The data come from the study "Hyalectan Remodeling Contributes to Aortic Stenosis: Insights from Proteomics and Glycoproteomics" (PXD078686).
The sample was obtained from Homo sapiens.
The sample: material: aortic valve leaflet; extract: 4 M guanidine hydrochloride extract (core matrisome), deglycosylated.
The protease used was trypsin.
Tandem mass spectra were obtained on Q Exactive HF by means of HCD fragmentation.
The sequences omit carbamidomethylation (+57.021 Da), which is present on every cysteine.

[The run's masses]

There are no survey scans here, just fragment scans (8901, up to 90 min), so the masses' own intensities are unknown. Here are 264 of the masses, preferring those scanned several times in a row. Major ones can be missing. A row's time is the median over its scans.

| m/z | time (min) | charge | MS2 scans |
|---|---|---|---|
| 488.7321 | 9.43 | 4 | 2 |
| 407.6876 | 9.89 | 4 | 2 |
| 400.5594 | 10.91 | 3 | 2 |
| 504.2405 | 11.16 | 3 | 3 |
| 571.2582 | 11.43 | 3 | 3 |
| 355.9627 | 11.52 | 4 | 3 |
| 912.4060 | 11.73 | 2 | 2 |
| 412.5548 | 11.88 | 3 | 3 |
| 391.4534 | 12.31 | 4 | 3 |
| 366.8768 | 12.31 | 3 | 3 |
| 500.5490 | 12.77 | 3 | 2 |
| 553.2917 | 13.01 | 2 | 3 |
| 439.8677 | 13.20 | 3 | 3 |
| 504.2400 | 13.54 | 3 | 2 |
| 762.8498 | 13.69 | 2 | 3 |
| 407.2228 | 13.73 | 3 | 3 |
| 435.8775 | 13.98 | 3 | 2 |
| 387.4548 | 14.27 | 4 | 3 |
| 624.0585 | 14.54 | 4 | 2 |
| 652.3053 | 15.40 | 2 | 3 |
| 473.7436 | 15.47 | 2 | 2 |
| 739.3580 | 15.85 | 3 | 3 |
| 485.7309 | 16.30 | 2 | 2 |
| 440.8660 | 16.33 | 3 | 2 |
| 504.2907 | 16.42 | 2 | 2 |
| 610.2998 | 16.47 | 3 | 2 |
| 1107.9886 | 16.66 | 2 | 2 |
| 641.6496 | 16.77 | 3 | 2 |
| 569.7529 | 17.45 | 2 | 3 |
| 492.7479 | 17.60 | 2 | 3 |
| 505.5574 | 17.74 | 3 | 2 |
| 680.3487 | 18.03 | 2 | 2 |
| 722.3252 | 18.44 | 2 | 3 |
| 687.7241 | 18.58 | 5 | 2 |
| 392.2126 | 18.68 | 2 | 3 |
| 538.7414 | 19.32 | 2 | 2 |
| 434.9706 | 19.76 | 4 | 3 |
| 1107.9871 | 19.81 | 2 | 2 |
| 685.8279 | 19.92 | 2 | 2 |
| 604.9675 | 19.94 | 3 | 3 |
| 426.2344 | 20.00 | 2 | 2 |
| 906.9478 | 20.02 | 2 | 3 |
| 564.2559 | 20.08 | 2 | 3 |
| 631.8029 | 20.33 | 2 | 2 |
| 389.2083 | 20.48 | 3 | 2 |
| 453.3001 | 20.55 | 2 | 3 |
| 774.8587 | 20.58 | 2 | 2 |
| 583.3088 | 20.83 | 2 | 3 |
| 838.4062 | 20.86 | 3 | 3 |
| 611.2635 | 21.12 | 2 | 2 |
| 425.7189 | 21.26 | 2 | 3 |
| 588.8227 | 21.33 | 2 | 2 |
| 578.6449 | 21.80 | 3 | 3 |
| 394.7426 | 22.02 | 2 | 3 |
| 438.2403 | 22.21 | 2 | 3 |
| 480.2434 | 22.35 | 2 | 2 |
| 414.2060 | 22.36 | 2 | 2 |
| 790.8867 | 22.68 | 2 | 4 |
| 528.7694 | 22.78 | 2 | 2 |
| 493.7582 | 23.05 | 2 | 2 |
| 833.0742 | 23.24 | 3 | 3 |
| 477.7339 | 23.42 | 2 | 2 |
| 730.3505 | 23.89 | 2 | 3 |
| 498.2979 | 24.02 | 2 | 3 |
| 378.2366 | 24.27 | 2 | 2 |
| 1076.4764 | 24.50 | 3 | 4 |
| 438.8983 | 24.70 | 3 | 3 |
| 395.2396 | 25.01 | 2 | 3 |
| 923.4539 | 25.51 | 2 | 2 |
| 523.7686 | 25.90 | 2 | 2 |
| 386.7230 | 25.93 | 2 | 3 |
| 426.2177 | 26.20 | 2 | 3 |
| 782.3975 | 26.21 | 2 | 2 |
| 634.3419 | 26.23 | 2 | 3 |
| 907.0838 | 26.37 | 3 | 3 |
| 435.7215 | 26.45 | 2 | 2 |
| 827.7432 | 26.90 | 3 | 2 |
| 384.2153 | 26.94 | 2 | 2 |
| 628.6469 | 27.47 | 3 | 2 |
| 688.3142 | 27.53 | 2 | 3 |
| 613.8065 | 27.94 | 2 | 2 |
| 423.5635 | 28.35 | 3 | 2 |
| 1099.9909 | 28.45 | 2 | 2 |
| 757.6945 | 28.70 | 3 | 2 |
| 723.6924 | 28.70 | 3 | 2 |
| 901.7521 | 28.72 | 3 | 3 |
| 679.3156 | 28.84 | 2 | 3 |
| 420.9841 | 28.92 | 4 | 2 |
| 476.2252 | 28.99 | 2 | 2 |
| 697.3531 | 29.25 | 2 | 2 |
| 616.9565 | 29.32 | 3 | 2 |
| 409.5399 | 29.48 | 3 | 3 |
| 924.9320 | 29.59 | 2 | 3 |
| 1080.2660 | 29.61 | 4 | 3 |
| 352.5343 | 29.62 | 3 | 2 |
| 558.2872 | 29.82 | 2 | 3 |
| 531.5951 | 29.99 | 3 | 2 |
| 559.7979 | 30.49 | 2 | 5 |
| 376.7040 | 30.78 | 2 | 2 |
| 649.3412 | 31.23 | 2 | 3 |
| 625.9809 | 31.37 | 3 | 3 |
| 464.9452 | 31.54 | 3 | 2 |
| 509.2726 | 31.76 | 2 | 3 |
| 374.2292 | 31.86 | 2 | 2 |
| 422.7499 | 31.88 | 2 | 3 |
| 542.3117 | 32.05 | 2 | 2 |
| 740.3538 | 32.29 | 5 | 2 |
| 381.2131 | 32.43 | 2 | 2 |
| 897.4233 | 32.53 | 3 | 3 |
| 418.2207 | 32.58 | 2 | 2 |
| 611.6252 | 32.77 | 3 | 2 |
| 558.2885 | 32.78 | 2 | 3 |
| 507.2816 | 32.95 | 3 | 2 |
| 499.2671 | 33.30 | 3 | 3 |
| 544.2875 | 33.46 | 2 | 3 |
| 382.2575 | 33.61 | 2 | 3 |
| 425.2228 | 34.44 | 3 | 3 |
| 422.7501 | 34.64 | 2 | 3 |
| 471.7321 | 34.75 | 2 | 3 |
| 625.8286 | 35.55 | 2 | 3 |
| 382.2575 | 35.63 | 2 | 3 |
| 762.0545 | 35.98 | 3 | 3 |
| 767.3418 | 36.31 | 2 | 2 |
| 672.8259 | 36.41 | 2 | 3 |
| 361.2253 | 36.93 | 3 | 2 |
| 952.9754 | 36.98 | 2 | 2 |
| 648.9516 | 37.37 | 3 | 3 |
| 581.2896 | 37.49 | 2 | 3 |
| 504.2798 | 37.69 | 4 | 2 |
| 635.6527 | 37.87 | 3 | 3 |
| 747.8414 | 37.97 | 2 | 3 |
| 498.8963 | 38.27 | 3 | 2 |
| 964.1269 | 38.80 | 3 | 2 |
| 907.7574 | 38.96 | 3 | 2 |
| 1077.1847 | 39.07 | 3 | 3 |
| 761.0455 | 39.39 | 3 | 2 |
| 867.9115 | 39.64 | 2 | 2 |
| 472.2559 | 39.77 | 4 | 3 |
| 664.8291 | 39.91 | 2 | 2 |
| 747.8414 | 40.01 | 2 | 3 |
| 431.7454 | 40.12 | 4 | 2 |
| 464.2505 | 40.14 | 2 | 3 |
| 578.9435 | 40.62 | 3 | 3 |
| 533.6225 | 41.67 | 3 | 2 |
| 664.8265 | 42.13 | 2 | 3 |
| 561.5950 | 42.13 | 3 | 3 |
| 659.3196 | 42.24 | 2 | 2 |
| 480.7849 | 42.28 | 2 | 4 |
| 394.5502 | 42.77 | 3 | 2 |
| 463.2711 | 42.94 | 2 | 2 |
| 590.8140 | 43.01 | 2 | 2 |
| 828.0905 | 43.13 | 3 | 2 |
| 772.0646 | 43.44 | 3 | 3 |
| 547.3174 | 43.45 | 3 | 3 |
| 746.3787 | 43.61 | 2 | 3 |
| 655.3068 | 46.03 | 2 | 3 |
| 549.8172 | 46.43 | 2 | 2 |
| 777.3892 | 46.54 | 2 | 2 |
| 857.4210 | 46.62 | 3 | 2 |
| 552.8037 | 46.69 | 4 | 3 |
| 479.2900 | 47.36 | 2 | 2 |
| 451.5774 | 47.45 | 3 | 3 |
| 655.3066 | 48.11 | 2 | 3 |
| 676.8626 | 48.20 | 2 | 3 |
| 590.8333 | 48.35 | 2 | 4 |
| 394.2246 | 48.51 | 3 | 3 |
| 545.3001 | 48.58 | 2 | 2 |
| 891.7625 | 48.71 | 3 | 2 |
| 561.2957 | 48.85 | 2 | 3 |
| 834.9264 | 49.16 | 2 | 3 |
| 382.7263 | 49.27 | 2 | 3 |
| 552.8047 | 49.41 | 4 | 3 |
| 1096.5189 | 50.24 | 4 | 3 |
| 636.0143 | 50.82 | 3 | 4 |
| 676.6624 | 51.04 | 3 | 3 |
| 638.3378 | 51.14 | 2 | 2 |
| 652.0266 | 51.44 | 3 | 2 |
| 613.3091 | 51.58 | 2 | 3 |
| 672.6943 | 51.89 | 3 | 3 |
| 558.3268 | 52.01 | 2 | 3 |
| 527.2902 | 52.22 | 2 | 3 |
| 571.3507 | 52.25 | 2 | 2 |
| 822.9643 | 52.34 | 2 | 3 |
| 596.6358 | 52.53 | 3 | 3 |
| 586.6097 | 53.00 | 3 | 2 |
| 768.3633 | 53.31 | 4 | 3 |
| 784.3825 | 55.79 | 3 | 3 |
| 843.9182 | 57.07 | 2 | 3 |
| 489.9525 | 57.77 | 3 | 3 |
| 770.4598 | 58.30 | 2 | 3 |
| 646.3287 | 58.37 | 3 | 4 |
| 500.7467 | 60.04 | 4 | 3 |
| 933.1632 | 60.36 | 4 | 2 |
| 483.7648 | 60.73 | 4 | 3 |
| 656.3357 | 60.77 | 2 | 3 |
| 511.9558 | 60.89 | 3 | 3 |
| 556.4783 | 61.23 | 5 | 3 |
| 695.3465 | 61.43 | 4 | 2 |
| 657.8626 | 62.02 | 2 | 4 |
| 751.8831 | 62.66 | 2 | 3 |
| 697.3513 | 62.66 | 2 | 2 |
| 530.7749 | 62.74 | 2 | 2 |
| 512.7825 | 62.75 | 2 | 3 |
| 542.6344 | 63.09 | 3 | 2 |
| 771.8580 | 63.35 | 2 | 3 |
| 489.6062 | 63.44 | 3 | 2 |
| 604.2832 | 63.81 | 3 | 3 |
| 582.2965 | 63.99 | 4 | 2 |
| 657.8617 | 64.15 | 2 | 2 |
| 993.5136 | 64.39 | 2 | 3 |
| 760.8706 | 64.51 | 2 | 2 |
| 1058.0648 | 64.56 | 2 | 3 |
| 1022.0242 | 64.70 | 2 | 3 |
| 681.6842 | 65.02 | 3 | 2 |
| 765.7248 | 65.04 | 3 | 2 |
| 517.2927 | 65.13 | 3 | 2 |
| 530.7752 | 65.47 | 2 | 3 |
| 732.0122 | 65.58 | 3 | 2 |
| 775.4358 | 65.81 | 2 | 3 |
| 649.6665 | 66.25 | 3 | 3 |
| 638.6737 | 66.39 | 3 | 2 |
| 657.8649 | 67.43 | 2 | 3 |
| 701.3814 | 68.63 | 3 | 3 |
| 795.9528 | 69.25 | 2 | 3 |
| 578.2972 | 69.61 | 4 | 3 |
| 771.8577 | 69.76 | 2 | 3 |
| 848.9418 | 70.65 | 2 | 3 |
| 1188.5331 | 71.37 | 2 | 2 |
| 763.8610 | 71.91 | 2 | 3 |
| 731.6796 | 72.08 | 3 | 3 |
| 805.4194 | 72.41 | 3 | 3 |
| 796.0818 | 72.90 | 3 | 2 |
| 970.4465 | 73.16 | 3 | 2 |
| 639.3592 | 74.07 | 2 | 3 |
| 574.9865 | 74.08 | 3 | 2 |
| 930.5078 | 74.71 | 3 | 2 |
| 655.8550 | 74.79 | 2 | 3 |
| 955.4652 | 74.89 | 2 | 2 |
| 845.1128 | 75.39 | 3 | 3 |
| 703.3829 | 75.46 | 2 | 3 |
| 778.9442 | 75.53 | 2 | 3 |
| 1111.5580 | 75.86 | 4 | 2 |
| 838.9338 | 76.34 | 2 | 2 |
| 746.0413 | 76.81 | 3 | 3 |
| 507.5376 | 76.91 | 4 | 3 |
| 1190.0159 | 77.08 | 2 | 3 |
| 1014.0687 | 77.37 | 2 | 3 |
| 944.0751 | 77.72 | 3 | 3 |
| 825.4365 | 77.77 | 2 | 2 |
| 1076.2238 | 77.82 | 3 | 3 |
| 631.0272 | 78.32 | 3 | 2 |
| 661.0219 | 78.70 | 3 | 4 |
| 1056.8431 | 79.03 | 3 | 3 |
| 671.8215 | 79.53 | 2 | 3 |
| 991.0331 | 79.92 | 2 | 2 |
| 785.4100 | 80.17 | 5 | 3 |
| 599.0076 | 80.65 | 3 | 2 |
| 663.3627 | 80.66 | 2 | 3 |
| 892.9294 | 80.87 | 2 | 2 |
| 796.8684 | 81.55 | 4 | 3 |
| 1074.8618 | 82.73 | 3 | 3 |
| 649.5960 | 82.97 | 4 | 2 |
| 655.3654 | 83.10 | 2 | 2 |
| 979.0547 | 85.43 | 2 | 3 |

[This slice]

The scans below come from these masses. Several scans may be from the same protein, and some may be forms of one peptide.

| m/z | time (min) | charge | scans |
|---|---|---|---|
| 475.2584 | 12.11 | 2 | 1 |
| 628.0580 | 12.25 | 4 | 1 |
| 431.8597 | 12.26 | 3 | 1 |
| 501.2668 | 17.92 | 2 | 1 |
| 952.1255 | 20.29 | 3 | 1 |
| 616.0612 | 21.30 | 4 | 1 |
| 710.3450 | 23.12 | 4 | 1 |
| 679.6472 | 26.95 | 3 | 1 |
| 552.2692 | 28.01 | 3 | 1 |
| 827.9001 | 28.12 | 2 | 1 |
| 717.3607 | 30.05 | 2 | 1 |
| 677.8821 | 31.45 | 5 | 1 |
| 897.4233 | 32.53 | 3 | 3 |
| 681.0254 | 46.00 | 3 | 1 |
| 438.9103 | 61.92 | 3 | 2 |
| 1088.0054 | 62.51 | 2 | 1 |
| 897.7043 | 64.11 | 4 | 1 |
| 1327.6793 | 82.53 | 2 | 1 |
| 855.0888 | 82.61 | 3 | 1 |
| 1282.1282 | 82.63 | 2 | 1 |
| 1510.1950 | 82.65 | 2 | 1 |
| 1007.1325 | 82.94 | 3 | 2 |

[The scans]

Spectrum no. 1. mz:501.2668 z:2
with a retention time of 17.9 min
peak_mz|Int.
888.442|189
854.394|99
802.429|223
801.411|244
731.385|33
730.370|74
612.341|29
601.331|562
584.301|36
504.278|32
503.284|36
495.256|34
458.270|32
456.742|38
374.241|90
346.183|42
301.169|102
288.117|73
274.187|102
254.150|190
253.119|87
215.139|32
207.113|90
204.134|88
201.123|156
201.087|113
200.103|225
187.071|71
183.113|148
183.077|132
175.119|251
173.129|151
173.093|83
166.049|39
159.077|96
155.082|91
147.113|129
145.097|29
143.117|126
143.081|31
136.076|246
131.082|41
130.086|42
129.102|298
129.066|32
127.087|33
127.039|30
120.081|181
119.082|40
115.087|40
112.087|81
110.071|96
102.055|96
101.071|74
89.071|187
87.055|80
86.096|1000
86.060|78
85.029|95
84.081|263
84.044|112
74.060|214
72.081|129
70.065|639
Best hit: LSAEPTEVR, 0.99
From: Versican core protein (VCAN, P13611)
Fragment ions:
ion	m/z
imm. P	70.065
imm. V	72.081
imm. T	74.060
imm. E-18	84.044
imm. L/I	86.096
imm. E	102.055
imm. R-17	112.087
SA-28 internal	131.082
SA internal	159.077
AE-28 internal	173.093
a2	173.129
y1	175.119
AE-18 internal	183.077
b2-18	183.113
AE internal	201.087
b2	201.123
b3-18	254.150
y2	274.187
SAE internal	288.117
y5^2	301.169
y4	504.278
y5-17	584.301
y5	601.331
y6	730.370
y7	801.411
y8	888.442

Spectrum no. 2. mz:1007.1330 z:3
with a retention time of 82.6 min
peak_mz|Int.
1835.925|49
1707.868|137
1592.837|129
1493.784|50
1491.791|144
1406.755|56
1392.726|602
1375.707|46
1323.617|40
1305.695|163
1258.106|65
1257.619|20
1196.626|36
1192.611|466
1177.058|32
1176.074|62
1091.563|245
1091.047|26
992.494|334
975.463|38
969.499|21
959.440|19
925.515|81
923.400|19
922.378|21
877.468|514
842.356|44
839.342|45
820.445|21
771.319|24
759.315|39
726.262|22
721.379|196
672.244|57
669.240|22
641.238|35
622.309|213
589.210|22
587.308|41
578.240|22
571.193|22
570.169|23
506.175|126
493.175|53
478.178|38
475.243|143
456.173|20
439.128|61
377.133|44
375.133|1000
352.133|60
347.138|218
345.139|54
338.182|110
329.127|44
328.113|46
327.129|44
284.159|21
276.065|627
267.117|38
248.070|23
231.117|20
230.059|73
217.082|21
Best hit: CDVMYGIEDTQDTVSLTVDGVVFHYR, 0.99
From: Versican core protein (VCAN, P13611)
Fragment ions:
ion	m/z
DT internal	217.082
VM internal	231.117
a2	248.070
b2	276.065
DTQ-18 internal	327.129
y2	338.182
DTQ internal	345.139
a3	347.138
MYG internal	352.133
b3	375.133
y3	475.243
a4	478.178
b4	506.175
y4	622.309
a5	641.238
b5	669.240
y5	721.379
b6	726.262
y6	820.445
b7	839.342
y7	877.468
y8-17	975.463
y8	992.494
y9	1091.563
y21^2	1176.074
y10	1192.611
y22^2	1257.619
y11	1305.695
y12-17	1375.707
y12	1392.726
y13	1491.791
y14	1592.837
y15	1707.868
y16	1835.925

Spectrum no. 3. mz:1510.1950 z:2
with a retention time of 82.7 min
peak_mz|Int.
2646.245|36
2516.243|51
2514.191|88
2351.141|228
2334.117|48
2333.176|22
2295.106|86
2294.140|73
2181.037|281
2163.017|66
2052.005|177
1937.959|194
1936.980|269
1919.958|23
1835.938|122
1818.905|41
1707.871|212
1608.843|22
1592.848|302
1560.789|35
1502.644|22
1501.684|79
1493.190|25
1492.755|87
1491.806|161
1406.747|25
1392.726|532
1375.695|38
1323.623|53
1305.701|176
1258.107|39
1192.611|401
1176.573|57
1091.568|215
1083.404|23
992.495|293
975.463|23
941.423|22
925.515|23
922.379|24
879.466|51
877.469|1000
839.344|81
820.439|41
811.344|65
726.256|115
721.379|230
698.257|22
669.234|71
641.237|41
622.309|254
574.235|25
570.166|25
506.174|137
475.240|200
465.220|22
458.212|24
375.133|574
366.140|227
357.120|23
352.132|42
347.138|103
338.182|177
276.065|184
Same neutral mass as scan 2, in a different charge state and at about the same time. Recurring here: scan 2's y9, y10, y11, y12, y13, y14, y15 and y16.
Best hit: CDVMYGIEDTQDTVSLTVDGVVFHYR, 0.99
From: Versican core protein (VCAN, P13611)
Fragment ions:
ion	m/z
b2	276.065
y2	338.182
a3	347.138
MYG internal	352.132
b3-18	357.120
b3	375.133
y3-17	458.212
MYGI internal	465.220
y3	475.240
b4	506.174
y4	622.309
b5	669.234
y5	721.379
b6	726.256
a7	811.344
y6	820.439
b7	839.344
y7	877.469
y8-17	975.463
y8	992.495
b9	1083.404
y9	1091.568
y10	1192.611
y11	1305.701
y12-17	1375.695
y12	1392.726
y13	1491.806
p-17^2	1501.684
y14	1592.848
y15	1707.871
y16-17	1818.905
y16	1835.938
y17-17	1919.958
y17	1936.980
y18	2052.005
y19-18	2163.017
y19	2181.037
y20	2294.140
y21-17	2334.117
y21	2351.141
y22	2514.191

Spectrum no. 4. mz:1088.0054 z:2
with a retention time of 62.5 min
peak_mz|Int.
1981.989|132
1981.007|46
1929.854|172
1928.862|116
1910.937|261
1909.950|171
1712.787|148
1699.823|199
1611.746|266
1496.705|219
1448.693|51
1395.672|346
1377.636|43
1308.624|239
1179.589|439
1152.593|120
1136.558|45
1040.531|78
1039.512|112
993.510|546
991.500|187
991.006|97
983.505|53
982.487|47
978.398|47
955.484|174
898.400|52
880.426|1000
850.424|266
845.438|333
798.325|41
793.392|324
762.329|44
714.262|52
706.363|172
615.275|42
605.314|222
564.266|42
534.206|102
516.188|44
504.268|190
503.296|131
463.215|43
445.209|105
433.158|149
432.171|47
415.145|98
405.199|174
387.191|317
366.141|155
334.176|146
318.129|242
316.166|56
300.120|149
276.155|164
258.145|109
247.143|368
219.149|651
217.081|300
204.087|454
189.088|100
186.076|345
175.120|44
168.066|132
Best hit: FVSETDTSEWISSTTVEEK, 0.99
From: Versican core protein (VCAN, P13611)
Fragment ions:
ion	m/z
TS internal	189.088
SE internal	217.081
a2	219.149
b2	247.143
y2-18	258.145
y2	276.155
SET-18 internal	300.120
b3-18	316.166
SET internal	318.129
b3	334.176
y3-18	387.191
y3	405.199
SETD internal	433.158
b4-18	445.209
b4	463.215
y4	504.268
b5	564.266
y5	605.314
y6	706.363
b7-18	762.329
y7	793.392
y8	880.426
b9-18	978.398
y9	993.510
y10	1179.589
y11	1308.624
y12	1395.672
y13	1496.705
y14	1611.746
y15	1712.787
y17	1928.862
y17 isotope	1929.854

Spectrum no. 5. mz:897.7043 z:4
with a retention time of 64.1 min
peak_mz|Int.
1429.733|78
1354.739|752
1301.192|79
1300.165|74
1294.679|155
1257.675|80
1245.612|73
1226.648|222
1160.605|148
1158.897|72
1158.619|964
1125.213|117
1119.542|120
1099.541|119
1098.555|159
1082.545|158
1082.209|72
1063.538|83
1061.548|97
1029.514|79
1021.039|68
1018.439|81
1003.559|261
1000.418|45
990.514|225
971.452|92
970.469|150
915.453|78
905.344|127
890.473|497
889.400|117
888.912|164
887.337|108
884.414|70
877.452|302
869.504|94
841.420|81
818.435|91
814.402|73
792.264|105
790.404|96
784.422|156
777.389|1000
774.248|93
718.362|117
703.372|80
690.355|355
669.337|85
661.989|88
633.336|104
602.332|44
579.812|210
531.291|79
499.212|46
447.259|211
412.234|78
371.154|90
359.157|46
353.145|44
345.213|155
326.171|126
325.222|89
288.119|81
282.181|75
Best hit: ITEGTTQEEFPWKEQTAEKPVPALSSTAWTPK, 0.99
From: Versican core protein (VCAN, P13611)
Fragment ions:
ion	m/z
PAL internal	282.181
TEG internal	288.119
KPV internal	325.222
b3-18	326.171
y3	345.213
TQE internal	359.157
PWK internal	412.234
y4	531.291
y11^2	579.812
y5	602.332
PWKEQ internal	669.337
y6	703.372
y7	790.404
y8	877.452
y9	990.514
y19^2	1021.039
y27^3	1029.514
y10	1061.548
y29^3	1082.209
y29^3 isotope	1082.545
y30^3	1125.213
y11	1158.619
y31^3	1158.897
y22^2	1226.648
y12	1257.675
y23^2	1300.165
y13	1354.739

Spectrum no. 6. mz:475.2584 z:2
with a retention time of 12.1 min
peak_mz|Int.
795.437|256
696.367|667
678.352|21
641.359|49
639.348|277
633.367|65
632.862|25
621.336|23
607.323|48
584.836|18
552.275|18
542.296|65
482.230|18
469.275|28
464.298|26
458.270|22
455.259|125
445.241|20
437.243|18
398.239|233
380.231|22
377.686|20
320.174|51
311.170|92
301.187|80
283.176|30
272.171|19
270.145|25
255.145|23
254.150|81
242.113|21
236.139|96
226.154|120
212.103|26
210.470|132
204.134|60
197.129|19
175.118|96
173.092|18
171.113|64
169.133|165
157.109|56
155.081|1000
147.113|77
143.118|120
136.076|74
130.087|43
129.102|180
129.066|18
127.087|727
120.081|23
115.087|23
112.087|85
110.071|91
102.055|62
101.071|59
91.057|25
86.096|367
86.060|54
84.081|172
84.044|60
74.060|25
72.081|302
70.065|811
Best hit: GPVGPSGPPGK, 0.99
From: Collagen alpha-1(III) chain (COL3A1, P02461)
Fragment ions:
ion	m/z
imm. P	70.065
imm. V	72.081
imm. K-17	84.081
a2	127.087
y1-18	129.102
y1-17	130.087
y1	147.113
b2	155.081
PV-28 internal	169.133
PV internal	197.129
y2	204.134
a3	226.154
b3-18	236.139
GPS internal	242.113
b3	254.150
y3-18	283.176
y3	301.187
b4	311.170
y7^2	320.174
y4-18	380.231
y4	398.239
y5	455.259
y6	542.296
b7	552.275
y7-18	621.336
y7	639.348
y8-18	678.352
y8	696.367
y9	795.437

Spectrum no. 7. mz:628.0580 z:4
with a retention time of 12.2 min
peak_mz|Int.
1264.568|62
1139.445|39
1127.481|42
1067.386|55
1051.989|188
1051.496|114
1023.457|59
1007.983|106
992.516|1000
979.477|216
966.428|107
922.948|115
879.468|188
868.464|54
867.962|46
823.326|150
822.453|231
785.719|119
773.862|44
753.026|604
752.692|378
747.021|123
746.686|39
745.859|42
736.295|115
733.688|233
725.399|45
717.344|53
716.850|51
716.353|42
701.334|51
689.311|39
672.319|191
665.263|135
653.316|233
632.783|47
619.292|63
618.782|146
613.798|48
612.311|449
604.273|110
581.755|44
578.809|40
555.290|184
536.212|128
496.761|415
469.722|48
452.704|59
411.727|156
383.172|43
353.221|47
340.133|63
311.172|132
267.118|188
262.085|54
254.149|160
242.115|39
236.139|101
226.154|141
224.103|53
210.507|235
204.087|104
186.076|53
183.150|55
Best hit: GPVGPSGP(ox)P(ox)GKDGTSGHP(ox)GPIGP(ox)P(ox)GPR, 0.35 or GPVGPSGP(ox)P(ox)GKDGTSGHP(ox)GPIGPP(ox)GP(ox)R, 0.35 or anything else, 0.30
These differ only in where the modification sits.
From: Collagen alpha-1(III) chain (COL3A1, P02461), if the peptide is right
Fragment ions for the leading candidate:
ion	m/z
GPS-18 internal	224.103
a3	226.154
b3-18	236.139
GPS internal	242.115
b3	254.149
b4	311.172
y8^2	411.727
y10^2	496.761
y5	555.290
y6	612.311
y26^4	613.798
y20^3	653.316
y21^3	672.319
y22^3	701.334
y15^2	716.353
y15^2 isotope	716.850
y7	725.399
y23^3	733.688
b25^3	746.686
y24^3	752.692
y24^3 isotope	753.026
y16^2	773.862
y25^3	785.719
y8	822.453
y9	879.468
y19^2	922.948
y20^2	979.477
y10	992.516
y21^2	1007.983
y22^2	1051.496
y22^2 isotope	1051.989

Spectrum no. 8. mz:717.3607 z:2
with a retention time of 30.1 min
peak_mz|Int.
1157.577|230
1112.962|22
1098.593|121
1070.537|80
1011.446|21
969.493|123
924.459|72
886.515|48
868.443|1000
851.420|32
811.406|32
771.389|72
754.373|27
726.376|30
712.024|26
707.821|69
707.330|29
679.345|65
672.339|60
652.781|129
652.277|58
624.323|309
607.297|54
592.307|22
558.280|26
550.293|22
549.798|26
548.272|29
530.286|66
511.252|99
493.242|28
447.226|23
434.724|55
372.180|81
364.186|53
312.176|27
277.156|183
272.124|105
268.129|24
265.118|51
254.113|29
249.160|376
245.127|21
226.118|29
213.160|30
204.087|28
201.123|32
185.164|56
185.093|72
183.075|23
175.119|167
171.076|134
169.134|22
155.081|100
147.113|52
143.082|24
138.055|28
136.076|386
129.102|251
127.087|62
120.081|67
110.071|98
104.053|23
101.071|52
Best hit: YLSTTPFPSQHR, 0.99
From: Versican core protein (VCAN, P13611)
Fragment ions:
ion	m/z
imm. Q	101.071
imm. H	110.071
imm. F	120.081
imm. Y	136.076
y1	175.119
PS internal	185.093
LS internal	201.123
PF internal	245.127
a2	249.160
b2	277.156
y2	312.176
b3	364.186
y7^2	434.724
b4-18	447.226
b5-18	548.272
y5-17	607.297
y5	624.323
y6-17	754.373
y6	771.389
y7-17	851.420
y7	868.443
y8	969.493
y9	1070.537
y10	1157.577

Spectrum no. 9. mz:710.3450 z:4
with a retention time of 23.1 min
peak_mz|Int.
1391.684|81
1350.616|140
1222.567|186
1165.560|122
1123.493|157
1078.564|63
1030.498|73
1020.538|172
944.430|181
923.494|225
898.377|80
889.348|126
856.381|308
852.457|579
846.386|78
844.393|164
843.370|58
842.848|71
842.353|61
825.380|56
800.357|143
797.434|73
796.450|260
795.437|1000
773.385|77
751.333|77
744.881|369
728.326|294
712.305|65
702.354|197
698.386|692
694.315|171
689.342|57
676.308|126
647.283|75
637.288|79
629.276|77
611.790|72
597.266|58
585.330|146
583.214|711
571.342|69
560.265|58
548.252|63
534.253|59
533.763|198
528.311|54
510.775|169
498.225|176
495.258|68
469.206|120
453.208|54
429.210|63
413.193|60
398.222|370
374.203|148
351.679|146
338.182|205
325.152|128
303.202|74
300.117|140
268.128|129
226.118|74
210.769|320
Best hit: GAP(ox)GEKGEGGPP(ox)GVAGPP(ox)GGSGPAGPP(ox)GPQGVK, 0.35 or anything else, 0.65
From: Collagen alpha-1(III) chain (COL3A1, P02461), if the peptide is right
Fragment ions:
ion	m/z
PQ internal	226.118
GPP(ox) internal	268.128
P(ox)GE internal	300.117
y3	303.202
GGPP(ox) internal	325.152
y8^2	398.222
P(ox)GPQG internal	453.208
PP(ox)GGSG internal	469.206
PP(ox)GVAG internal	495.258
y11^2	510.775
y5	528.311
y6	585.330
b14^2	611.790
y7	698.386
y17^2	744.881
y18^2	773.385
y8	795.437
y9	852.457
b10	856.381
y10	923.494
y11	1020.538
b13	1123.493
b14	1222.567
b16	1350.616
y16	1391.684

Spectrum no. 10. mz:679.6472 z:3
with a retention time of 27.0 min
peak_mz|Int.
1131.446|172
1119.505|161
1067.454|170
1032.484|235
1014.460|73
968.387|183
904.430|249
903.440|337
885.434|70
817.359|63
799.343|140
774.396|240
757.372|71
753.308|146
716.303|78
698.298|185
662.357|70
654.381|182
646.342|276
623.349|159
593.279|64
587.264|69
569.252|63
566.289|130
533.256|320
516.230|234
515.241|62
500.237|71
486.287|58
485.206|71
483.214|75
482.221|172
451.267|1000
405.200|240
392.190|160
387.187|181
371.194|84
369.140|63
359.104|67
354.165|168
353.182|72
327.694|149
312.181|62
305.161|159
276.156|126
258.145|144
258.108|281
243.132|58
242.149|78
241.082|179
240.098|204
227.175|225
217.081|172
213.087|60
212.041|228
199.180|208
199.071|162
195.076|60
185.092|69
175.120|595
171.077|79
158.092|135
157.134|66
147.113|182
Best hit: QEIESETTSEEQIQEEK, 0.90
From: Versican core protein (VCAN, P13611)
Fragment ions:
ion	m/z
y1	147.113
ES-18 internal	199.071
ES internal	217.081
b2-18	240.098
b2-17	241.082
QI internal	242.149
EI internal	243.132
b2	258.108
y2-18	258.145
y2	276.156
b3-18	353.182
b3-17	354.165
b3	371.194
y3-18	387.187
y3	405.200
b4-18	482.221
b4-17	483.214
b4	500.237
y4-18	515.241
y4-17	516.230
y4	533.256
b5-18	569.252
b5	587.264
y5	646.342
b6-18	698.298
b6	716.303
y6-17	757.372
y6	774.396
b7-18	799.343
b7	817.359
y7-18	885.434
y7	903.440
y8-18	1014.460
y8	1032.484
y9	1119.505

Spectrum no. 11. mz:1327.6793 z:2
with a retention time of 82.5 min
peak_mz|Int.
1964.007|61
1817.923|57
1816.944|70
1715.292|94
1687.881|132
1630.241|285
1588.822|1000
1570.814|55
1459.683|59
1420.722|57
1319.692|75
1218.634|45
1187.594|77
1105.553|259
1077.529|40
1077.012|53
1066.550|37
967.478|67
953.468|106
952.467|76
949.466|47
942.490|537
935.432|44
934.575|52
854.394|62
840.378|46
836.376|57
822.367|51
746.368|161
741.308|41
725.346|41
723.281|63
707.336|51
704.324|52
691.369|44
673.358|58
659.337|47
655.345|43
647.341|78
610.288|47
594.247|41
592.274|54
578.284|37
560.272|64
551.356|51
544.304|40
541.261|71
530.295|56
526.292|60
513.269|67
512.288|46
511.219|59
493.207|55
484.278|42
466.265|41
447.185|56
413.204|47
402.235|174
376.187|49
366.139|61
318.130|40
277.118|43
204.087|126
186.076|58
Best hit: IITESFFEVPATTIYPVSEQPSAK, 0.99
From: Versican core protein (VCAN, P13611)
Fragment ions:
ion	m/z
FE internal	277.118
TES internal	318.130
FEV internal	376.187
y4	402.235
PVSE internal	413.204
PATTI internal	484.278
ESFF internal	511.219
y5-18	512.288
y5-17	513.269
b5-18	526.292
y5	530.295
PVSEQ internal	541.261
b5	544.304
PATTIY internal	647.341
y6	659.337
b6-18	673.358
b6	691.369
y7	746.368
y9	942.490
b8-18	949.466
b8	967.478
b9	1066.550
y10	1105.553
y11	1218.634
y12	1319.692
y13	1420.722
y15-18	1570.814
y15	1588.822
y16	1687.881
y17	1816.944
y18	1964.007

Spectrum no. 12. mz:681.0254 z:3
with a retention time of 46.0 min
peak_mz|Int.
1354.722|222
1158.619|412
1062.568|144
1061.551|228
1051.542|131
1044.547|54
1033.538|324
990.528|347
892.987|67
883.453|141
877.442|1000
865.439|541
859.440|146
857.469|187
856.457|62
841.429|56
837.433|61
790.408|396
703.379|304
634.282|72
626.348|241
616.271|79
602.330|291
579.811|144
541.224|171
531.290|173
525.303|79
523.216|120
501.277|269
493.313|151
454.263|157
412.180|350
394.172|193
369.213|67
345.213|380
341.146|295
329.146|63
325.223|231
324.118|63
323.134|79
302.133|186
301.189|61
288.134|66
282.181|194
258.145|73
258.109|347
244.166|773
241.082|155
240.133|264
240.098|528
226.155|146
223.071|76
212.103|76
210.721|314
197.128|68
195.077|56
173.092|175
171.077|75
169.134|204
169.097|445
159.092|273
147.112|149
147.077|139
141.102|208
Compared with scan 5, the neutral mass is about 1546.73 Da lighter. The peaks in common include scan 5's y4, y5, y6, y7, y8, y9, y11 and y11^2.
Best hit: EQTAEKPVPALSSTAWTPK, 0.99
From: Versican core protein (VCAN, P13611)
Fragment ions:
ion	m/z
PA-28 internal	141.102
y1	147.112
imm. W	159.092
PA internal	169.097
PV-28 internal	169.134
TA internal	173.092
PV internal	197.128
y2-18	226.155
b2-18	240.098
EK-18 internal	240.133
b2-17	241.082
y2	244.166
b2	258.109
EK internal	258.145
PAL internal	282.181
WT internal	288.134
TAE internal	302.133
KPV internal	325.223
b3-18	341.146
y3	345.213
PALS internal	369.213
b4-18	412.180
EKPV internal	454.263
y4	531.290
b5-18	541.224
y11^2	579.811
y5	602.330
y6	703.379
y7	790.408
y8-18	859.440
b8-18	865.439
y8	877.442
b8	883.453
y9	990.528
b10-18	1033.538
y10-17	1044.547
b10	1051.542
y11	1158.619

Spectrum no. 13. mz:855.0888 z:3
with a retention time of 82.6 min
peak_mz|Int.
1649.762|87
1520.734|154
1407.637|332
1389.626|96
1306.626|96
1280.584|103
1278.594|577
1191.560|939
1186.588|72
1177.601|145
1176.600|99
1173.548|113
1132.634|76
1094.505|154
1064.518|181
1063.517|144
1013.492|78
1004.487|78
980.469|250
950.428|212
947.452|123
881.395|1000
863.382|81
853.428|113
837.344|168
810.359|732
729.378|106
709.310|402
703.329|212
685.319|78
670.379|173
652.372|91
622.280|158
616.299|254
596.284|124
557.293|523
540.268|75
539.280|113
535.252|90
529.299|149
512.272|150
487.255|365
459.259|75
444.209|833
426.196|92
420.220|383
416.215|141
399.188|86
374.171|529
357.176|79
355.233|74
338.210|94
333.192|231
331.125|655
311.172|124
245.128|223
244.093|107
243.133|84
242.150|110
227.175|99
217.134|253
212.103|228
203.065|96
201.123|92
Best hit: SDQLILPFELESPNVATSSDSGTR, 0.99
From: Versican core protein (VCAN, P13611)
Fragment ions:
ion	m/z
b2	203.065
PN internal	212.103
PF-28 internal	217.134
LI internal	227.175
QL internal	242.150
EL internal	243.133
DQ internal	244.093
PF internal	245.128
PNV internal	311.172
b3	331.125
y3	333.192
QLI internal	355.233
DQL internal	357.176
PFE internal	374.171
a4	416.215
y4	420.220
b4-18	426.196
b4	444.209
LPFE internal	487.255
a5	529.299
y5	535.252
b5-18	539.280
b5-17	540.268
b5	557.293
y12^2	596.284
PFELE internal	616.299
y6	622.280
b6-18	652.372
b6	670.379
PFELES internal	703.329
y7	709.310
y8	810.359
y9-18	863.382
y9	881.395
y18^2	947.452
y10	980.469
y11	1094.505
y12-18	1173.548
y12	1191.560
y13	1278.594
y14-18	1389.626
y14	1407.637
y16	1649.762
Probable second peptide in the scan: M(ox)GPTELLIEMEDWK (2+, m/z 854.40): y6 837.344, y7 950.428, y8 1063.517, y9 1176.600

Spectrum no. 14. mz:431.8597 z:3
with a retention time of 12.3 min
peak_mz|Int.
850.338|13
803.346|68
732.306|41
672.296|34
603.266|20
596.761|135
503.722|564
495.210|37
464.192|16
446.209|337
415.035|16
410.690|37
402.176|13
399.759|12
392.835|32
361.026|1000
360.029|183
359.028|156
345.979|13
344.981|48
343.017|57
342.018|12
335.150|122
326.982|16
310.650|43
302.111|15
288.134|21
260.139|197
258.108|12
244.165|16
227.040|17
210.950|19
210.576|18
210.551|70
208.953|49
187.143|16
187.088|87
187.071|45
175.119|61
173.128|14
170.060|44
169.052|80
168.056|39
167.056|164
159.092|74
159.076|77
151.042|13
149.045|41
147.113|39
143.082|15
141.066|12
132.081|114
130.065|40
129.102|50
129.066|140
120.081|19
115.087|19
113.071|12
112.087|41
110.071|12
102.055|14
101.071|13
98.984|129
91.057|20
Best hit: TWDAAERECR, 0.99
From: Versican core protein (VCAN, P13611)
Fragment ions:
ion	m/z
imm. E	102.055
imm. R-17	112.087
imm. W	159.092
y1	175.119
DAA internal	258.108
a2	260.139
b2	288.134
y4^2	310.650
y2	335.150
y6-17^2	402.176
y6^2	410.690
y7^2	446.209
y3	464.192
y8-17^2	495.210
y8^2	503.722
y9^2	596.761
y4-17	603.266
y5-17	732.306
y6-17	803.346

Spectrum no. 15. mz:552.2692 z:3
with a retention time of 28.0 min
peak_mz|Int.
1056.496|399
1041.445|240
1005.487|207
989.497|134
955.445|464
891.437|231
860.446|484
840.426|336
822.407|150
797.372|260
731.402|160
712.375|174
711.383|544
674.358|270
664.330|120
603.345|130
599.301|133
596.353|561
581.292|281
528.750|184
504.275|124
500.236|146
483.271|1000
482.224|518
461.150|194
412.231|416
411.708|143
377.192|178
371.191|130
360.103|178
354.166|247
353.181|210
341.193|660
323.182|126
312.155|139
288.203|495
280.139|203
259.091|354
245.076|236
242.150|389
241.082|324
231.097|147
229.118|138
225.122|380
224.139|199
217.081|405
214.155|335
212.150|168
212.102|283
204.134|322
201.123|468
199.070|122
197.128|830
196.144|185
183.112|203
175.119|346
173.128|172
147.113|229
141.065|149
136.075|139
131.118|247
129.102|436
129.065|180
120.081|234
Best hit: QLEEVTDEDIAAHGK, 0.99
From: Versican core protein (VCAN, P13611)
Fragment ions:
ion	m/z
y1-18	129.102
y1	147.113
VT-28 internal	173.128
VT-18 internal	183.112
TD-18 internal	199.070
VT internal	201.123
y2	204.134
a2	214.155
TD internal	217.081
b2-18	224.139
b2-17	225.122
EV internal	229.118
EE-28 internal	231.097
EE-18 internal	241.082
b2	242.150
DE internal	245.076
EE internal	259.091
AAH internal	280.139
y3-18	323.182
y3	341.193
b3-18	353.181
b3-17	354.166
DED internal	360.103
b3	371.191
y8-18^2	411.708
y4	412.231
TDED internal	461.150
b4-18	482.224
y5	483.271
b4	500.236
y10^2	528.750
b5-18	581.292
y6	596.353
b5	599.301
y7	711.383
b7-18	797.372
y8-18	822.407
y8	840.426
y9	955.445
b9-18	1041.445
y10	1056.496
Probable second peptide in the scan: LQEQVTDLR (2+, m/z 551.30): y1 175.119, y2 288.203, y4 504.275, y5 603.345, y6 731.402, y7 860.446

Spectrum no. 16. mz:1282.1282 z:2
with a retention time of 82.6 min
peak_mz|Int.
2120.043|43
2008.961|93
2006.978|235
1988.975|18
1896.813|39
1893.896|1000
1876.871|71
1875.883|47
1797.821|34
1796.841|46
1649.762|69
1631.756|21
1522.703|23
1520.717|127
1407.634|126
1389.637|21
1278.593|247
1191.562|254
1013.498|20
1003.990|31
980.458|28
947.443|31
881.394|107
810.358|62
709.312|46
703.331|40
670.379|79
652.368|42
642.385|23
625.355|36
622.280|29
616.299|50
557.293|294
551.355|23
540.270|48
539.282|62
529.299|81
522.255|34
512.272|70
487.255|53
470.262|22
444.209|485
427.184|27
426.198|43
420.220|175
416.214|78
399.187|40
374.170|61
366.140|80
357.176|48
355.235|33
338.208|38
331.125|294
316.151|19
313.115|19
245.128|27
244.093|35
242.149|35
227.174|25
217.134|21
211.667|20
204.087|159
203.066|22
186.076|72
The same neutral mass as scan 13, at another charge and at about the same time. Shared peaks include that scan's y8, y9, y10, y12, y13, y14, y16 and y18^2.
Best hit: SDQLILPFELESPNVATSSDSGTR, 0.99
From: Versican core protein (VCAN, P13611)
Fragment ions:
ion	m/z
b2	203.066
PF-28 internal	217.134
LI internal	227.174
QL internal	242.149
DQ internal	244.093
PF internal	245.128
b3-18	313.115
b3	331.125
QLI internal	355.235
DQL internal	357.176
PFE internal	374.170
a4	416.214
y4	420.220
b4-18	426.198
b4-17	427.184
b4	444.209
DQLI internal	470.262
LPFE internal	487.255
a5	529.299
b5-18	539.282
b5-17	540.270
b5	557.293
PFELE internal	616.299
y6	622.280
a6	642.385
b6-18	652.368
b6	670.379
PFELES internal	703.331
y7	709.312
y8	810.358
y9	881.394
y18^2	947.443
y10	980.458
y19^2	1003.990
y12	1191.562
y13	1278.593
y14	1407.634
y15	1520.717
y16-18	1631.756
y16	1649.762
y17	1796.841
y18-18	1875.883
y18-17	1876.871
y18	1893.896
y19	2006.978
y20	2120.043

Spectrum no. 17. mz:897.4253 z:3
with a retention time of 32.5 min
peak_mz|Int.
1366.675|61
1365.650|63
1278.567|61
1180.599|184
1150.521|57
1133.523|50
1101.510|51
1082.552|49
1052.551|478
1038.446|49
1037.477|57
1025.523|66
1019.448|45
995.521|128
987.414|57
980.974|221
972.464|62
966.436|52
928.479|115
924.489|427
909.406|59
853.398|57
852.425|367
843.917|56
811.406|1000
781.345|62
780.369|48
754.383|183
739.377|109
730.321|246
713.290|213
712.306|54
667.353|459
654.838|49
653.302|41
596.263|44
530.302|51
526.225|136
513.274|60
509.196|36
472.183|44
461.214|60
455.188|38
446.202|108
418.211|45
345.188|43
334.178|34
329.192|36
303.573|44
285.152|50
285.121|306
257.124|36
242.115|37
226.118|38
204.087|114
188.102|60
Best hit: GFP(ox)GNP(ox)GAP(ox)GSP(ox)GPAGQQGAIGSPGPAGP(ox)R, 0.20 or GFP(ox)GNP(ox)GAP(ox)GSP(ox)GPAGQQGAIGSPGP(ox)AGPR, 0.10 or GFP(ox)GNP(ox)GAP(ox)GSP(ox)GPAGQQGAIGSP(ox)GPAGPR, 0.05 or anything else, 0.65
These differ only in where the modification sits.
From: Collagen alpha-1(III) chain (COL3A1, P02461), if the peptide is right
Fragment ions for the leading candidate:
ion	m/z
GPA internal	226.118
P(ox)GA internal	242.115
QQ internal	257.124
P(ox)GN internal	285.121
y7^2	334.178
y3	345.188
P(ox)GNP(ox)G internal	455.188
b5-17	472.183
y5	513.274
P(ox)GNP(ox)GA internal	526.225
y14^2	654.838
y7	667.353
b8-18	712.306
b8-17	713.290
b8	730.321
y8	754.383
y9	811.406
y19-17^2	843.917
y19^2	852.425
y10	924.489
y22-17^2	972.464
y22^2	980.974
b11	987.414
y11	995.521
y12	1052.551
y25^2	1101.510
y13	1180.599

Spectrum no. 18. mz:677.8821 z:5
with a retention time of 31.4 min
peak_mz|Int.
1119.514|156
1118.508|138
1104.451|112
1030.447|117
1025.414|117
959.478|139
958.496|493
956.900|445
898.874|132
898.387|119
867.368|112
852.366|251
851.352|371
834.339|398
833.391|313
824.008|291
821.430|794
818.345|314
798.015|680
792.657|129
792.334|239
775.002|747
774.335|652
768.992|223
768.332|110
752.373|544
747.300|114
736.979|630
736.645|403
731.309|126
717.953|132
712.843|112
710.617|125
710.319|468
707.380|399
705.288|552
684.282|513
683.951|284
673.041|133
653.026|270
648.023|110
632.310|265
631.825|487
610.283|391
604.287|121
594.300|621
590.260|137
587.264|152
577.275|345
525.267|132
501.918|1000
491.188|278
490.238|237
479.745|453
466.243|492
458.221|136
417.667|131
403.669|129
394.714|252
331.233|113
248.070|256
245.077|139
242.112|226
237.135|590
Best hit: SCKDVDECALGTHN(deam)CSEAETCHNIQGSFR as its M+2 isotope, 0.80 or SCKDVDECALGTHNCSEAETCHNIQGSFR as its M+3 isotope, 0.10
Deamidation and a 13C precursor both add about 1 Da.
From: Fibulin-2 (FBLN2, P98095)
Fragment ions for the leading candidate:
ion	m/z
b2	248.070
b7^2	417.667
KDVD internal	458.221
y4	466.243
y8^2	479.745
b4	491.188
y5-17	577.275
b5	590.260
y5	594.300
y10^2	610.283
b6	705.288
y6	707.380
y12^2	710.319
y7	821.430
b7	834.339
y15^2	898.387
y8	958.496
y9	1118.508
y9 isotope	1119.514

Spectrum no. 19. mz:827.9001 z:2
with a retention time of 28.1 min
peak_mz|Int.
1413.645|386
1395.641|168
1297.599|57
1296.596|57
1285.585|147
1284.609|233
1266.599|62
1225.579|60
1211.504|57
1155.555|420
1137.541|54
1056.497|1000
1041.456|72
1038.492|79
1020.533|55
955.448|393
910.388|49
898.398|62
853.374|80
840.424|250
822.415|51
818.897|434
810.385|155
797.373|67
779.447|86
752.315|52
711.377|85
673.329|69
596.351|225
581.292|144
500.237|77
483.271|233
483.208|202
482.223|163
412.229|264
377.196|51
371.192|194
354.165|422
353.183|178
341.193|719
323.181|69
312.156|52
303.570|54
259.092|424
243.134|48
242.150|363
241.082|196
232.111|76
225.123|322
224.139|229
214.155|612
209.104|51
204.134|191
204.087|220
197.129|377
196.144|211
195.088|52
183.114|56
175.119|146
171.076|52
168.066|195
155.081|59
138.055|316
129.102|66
Same neutral mass as scan 15, at another charge and at about the same time. The peaks in common include that scan's y3, y4, y5, y6, y7, y8, y9 and y10.
Best hit: QLEEVTDEDIAAHGK, 0.99
From: Versican core protein (VCAN, P13611)
Fragment ions:
ion	m/z
y1-18	129.102
HG internal	195.088
y2	204.134
AH internal	209.104
a2	214.155
b2-18	224.139
b2-17	225.123
EE-18 internal	241.082
b2	242.150
LE internal	243.134
EE internal	259.092
y3-18	323.181
y3	341.193
b3-18	353.183
b3-17	354.165
b3	371.192
y4	412.229
b4-18	482.223
b4-17	483.208
y5	483.271
b4	500.237
b5-18	581.292
y6	596.351
y7	711.377
b7-18	797.373
p-18^2	818.897
y8-18	822.415
y8	840.424
y9	955.448
y10-18	1038.492
y10	1056.497
y11	1155.555
y12-18	1266.599
y12	1284.609
b12-18	1296.596
b12-18 isotope	1297.599
y13-18	1395.641
y13	1413.645

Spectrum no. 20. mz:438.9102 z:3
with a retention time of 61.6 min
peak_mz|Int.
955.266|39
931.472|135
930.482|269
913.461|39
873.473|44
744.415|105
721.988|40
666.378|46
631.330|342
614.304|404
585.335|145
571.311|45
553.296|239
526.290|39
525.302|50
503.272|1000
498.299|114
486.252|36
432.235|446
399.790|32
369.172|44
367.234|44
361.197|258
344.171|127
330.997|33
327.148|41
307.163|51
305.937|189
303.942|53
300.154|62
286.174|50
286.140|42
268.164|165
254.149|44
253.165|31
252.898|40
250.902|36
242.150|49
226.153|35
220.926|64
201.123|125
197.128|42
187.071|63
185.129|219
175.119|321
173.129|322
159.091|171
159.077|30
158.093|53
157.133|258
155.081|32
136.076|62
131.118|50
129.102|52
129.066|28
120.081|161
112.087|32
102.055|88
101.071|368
Best hit: LATVGELQAAWR, 0.99
From: Versican core protein (VCAN, P13611)
Fragment ions:
ion	m/z
imm. Q	101.071
imm. E	102.055
imm. R-17	112.087
a2	157.133
y1-17	158.093
GE-28 internal	159.077
imm. W	159.091
TV-28 internal	173.129
y1	175.119
b2	185.129
GE internal	187.071
TV internal	201.123
LQ internal	242.150
b3-18	268.164
VGE internal	286.140
b3	286.174
GEL internal	300.154
y2-17	344.171
y2	361.197
b4-18	367.234
y3	432.235
y4	503.272
b6-18	553.296
b6	571.311
y5-17	614.304
y5	631.330
b7-18	666.378
y6	744.415
y8	930.482

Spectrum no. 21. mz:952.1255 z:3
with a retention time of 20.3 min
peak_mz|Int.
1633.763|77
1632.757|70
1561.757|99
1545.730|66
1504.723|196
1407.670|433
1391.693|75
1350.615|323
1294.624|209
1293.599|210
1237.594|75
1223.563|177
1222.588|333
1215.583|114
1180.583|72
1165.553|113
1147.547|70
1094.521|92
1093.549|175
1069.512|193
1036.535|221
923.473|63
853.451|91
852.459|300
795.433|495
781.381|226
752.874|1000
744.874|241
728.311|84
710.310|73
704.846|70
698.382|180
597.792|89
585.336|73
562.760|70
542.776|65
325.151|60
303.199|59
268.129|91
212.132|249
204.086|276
Best hit: GAP(ox)GEKGEGGPP(ox)GVAGPP(ox)GGSGP(ox)AGPP(ox)GPQGVK, 0.30 or anything else, 0.70
From: Collagen alpha-1(III) chain (COL3A1, P02461), if the peptide is right
Fragment ions:
ion	m/z
GPP(ox) internal	268.129
y3	303.199
GGPP(ox) internal	325.151
y6	585.336
y7	698.382
y17^2	752.874
y18^2	781.381
y8	795.433
y9	852.459
y10	923.473
y11	1036.535
y12	1093.549
y13	1180.583
b14	1222.588
y14	1237.594
b15	1293.599
y15	1294.624
b16	1350.615
y16	1407.670
y17	1504.723
y18	1561.757
y19	1632.757
y19 isotope	1633.763

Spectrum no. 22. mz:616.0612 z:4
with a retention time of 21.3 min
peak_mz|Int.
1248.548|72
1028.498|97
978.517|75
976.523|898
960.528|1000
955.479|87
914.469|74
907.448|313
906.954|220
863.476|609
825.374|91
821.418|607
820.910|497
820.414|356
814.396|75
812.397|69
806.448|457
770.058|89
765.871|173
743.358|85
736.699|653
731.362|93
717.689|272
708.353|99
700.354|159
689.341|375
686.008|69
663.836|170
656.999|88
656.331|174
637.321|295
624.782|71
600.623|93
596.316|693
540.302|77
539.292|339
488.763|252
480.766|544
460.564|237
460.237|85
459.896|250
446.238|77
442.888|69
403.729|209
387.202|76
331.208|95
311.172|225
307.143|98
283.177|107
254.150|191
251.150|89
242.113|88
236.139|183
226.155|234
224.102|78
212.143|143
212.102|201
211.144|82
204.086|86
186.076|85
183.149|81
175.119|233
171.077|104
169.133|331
Best hit: GPVGPSGPPGKDGTSGHP(ox)GPIGPP(ox)GPR, 0.65 or anything else, 0.35
From: Collagen alpha-1(III) chain (COL3A1, P02461), if the peptide is right
Fragment ions:
ion	m/z
P(ox)G internal	171.077
y1	175.119
PI-28 internal	183.149
PI internal	211.144
GPS-18 internal	224.102
a3	226.155
b3-18	236.139
GPS internal	242.113
b3	254.150
a4	283.177
b4	311.172
y8^2	403.729
y10^2	488.763
y5	539.292
y6	596.316
y20^3	637.321
y21^3	656.331
y15^2	708.353
y23^3	717.689
y24^3	736.699
b17^2	743.358
y16^2	765.871
y8	806.448
y17-18^2	820.910
y17-18^2 isotope	821.418
y9	863.476
y19^2	906.954
y19^2 isotope	907.448
b11-17	914.469
y20^2	955.479
y10	976.523

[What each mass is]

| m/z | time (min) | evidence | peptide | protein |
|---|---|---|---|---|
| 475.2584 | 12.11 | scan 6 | GPVGPSGPPGK | COL3A1 |
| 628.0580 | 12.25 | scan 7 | GPVGPSGP(ox)P(ox)GKDGTSGHP(ox)GPIGP(ox)P(ox)GPR (only a guess) | COL3A1, if the peptide is right |
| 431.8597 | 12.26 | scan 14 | TWDAAERECR | VCAN |
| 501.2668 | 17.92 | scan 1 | LSAEPTEVR | VCAN |
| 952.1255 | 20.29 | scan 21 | GAP(ox)GEKGEGGPP(ox)GVAGPP(ox)GGSGP(ox)AGPP(ox)GPQGVK (only a guess) | COL3A1, if the peptide is right |
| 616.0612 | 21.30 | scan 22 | GPVGPSGPPGKDGTSGHP(ox)GPIGPP(ox)GPR (uncertain) | COL3A1, if the peptide is right |
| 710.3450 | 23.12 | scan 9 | GAP(ox)GEKGEGGPP(ox)GVAGPP(ox)GGSGPAGPP(ox)GPQGVK (only a guess) | COL3A1, if the peptide is right |
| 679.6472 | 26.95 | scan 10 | QEIESETTSEEQIQEEK | VCAN |
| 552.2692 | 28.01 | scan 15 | QLEEVTDEDIAAHGK | VCAN |
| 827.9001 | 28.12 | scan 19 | QLEEVTDEDIAAHGK | VCAN |
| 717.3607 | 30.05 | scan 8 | YLSTTPFPSQHR | VCAN |
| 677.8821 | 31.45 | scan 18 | SCKDVDECALGTHN(deam)CSEAETCHNIQGSFR as its M+2 isotope (uncertain) | FBLN2 |
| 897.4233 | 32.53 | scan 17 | GFP(ox)GNP(ox)GAP(ox)GSP(ox)GPAGQQGAIGSPGPAGP(ox)R (only a guess) | COL3A1, if the peptide is right |
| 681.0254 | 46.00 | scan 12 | EQTAEKPVPALSSTAWTPK | VCAN |
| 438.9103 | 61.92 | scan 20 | LATVGELQAAWR | VCAN |
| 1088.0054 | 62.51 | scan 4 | FVSETDTSEWISSTTVEEK | VCAN |
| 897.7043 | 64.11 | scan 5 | ITEGTTQEEFPWKEQTAEKPVPALSSTAWTPK | VCAN |
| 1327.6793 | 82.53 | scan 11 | IITESFFEVPATTIYPVSEQPSAK | VCAN |
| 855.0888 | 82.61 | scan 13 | SDQLILPFELESPNVATSSDSGTR | VCAN |
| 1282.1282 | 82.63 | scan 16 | SDQLILPFELESPNVATSSDSGTR | VCAN |
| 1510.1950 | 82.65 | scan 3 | CDVMYGIEDTQDTVSLTVDGVVFHYR | VCAN |
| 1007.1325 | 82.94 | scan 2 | CDVMYGIEDTQDTVSLTVDGVVFHYR | VCAN |

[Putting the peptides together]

- Scans 1, 2, 3, 4, 5, 8, 10, 11, 12, 13, 14, 15, 16, 19 and 20: 12 peptides of Versican core protein (VCAN, P13611). These scans cover residues 130-155, 277-288, 639-650, 756-764, 864-878, 1026-1057, 1676-1699, 1705-1723, 1747-1770, 2108-2124 and 3189-3198 of its 3396 residues.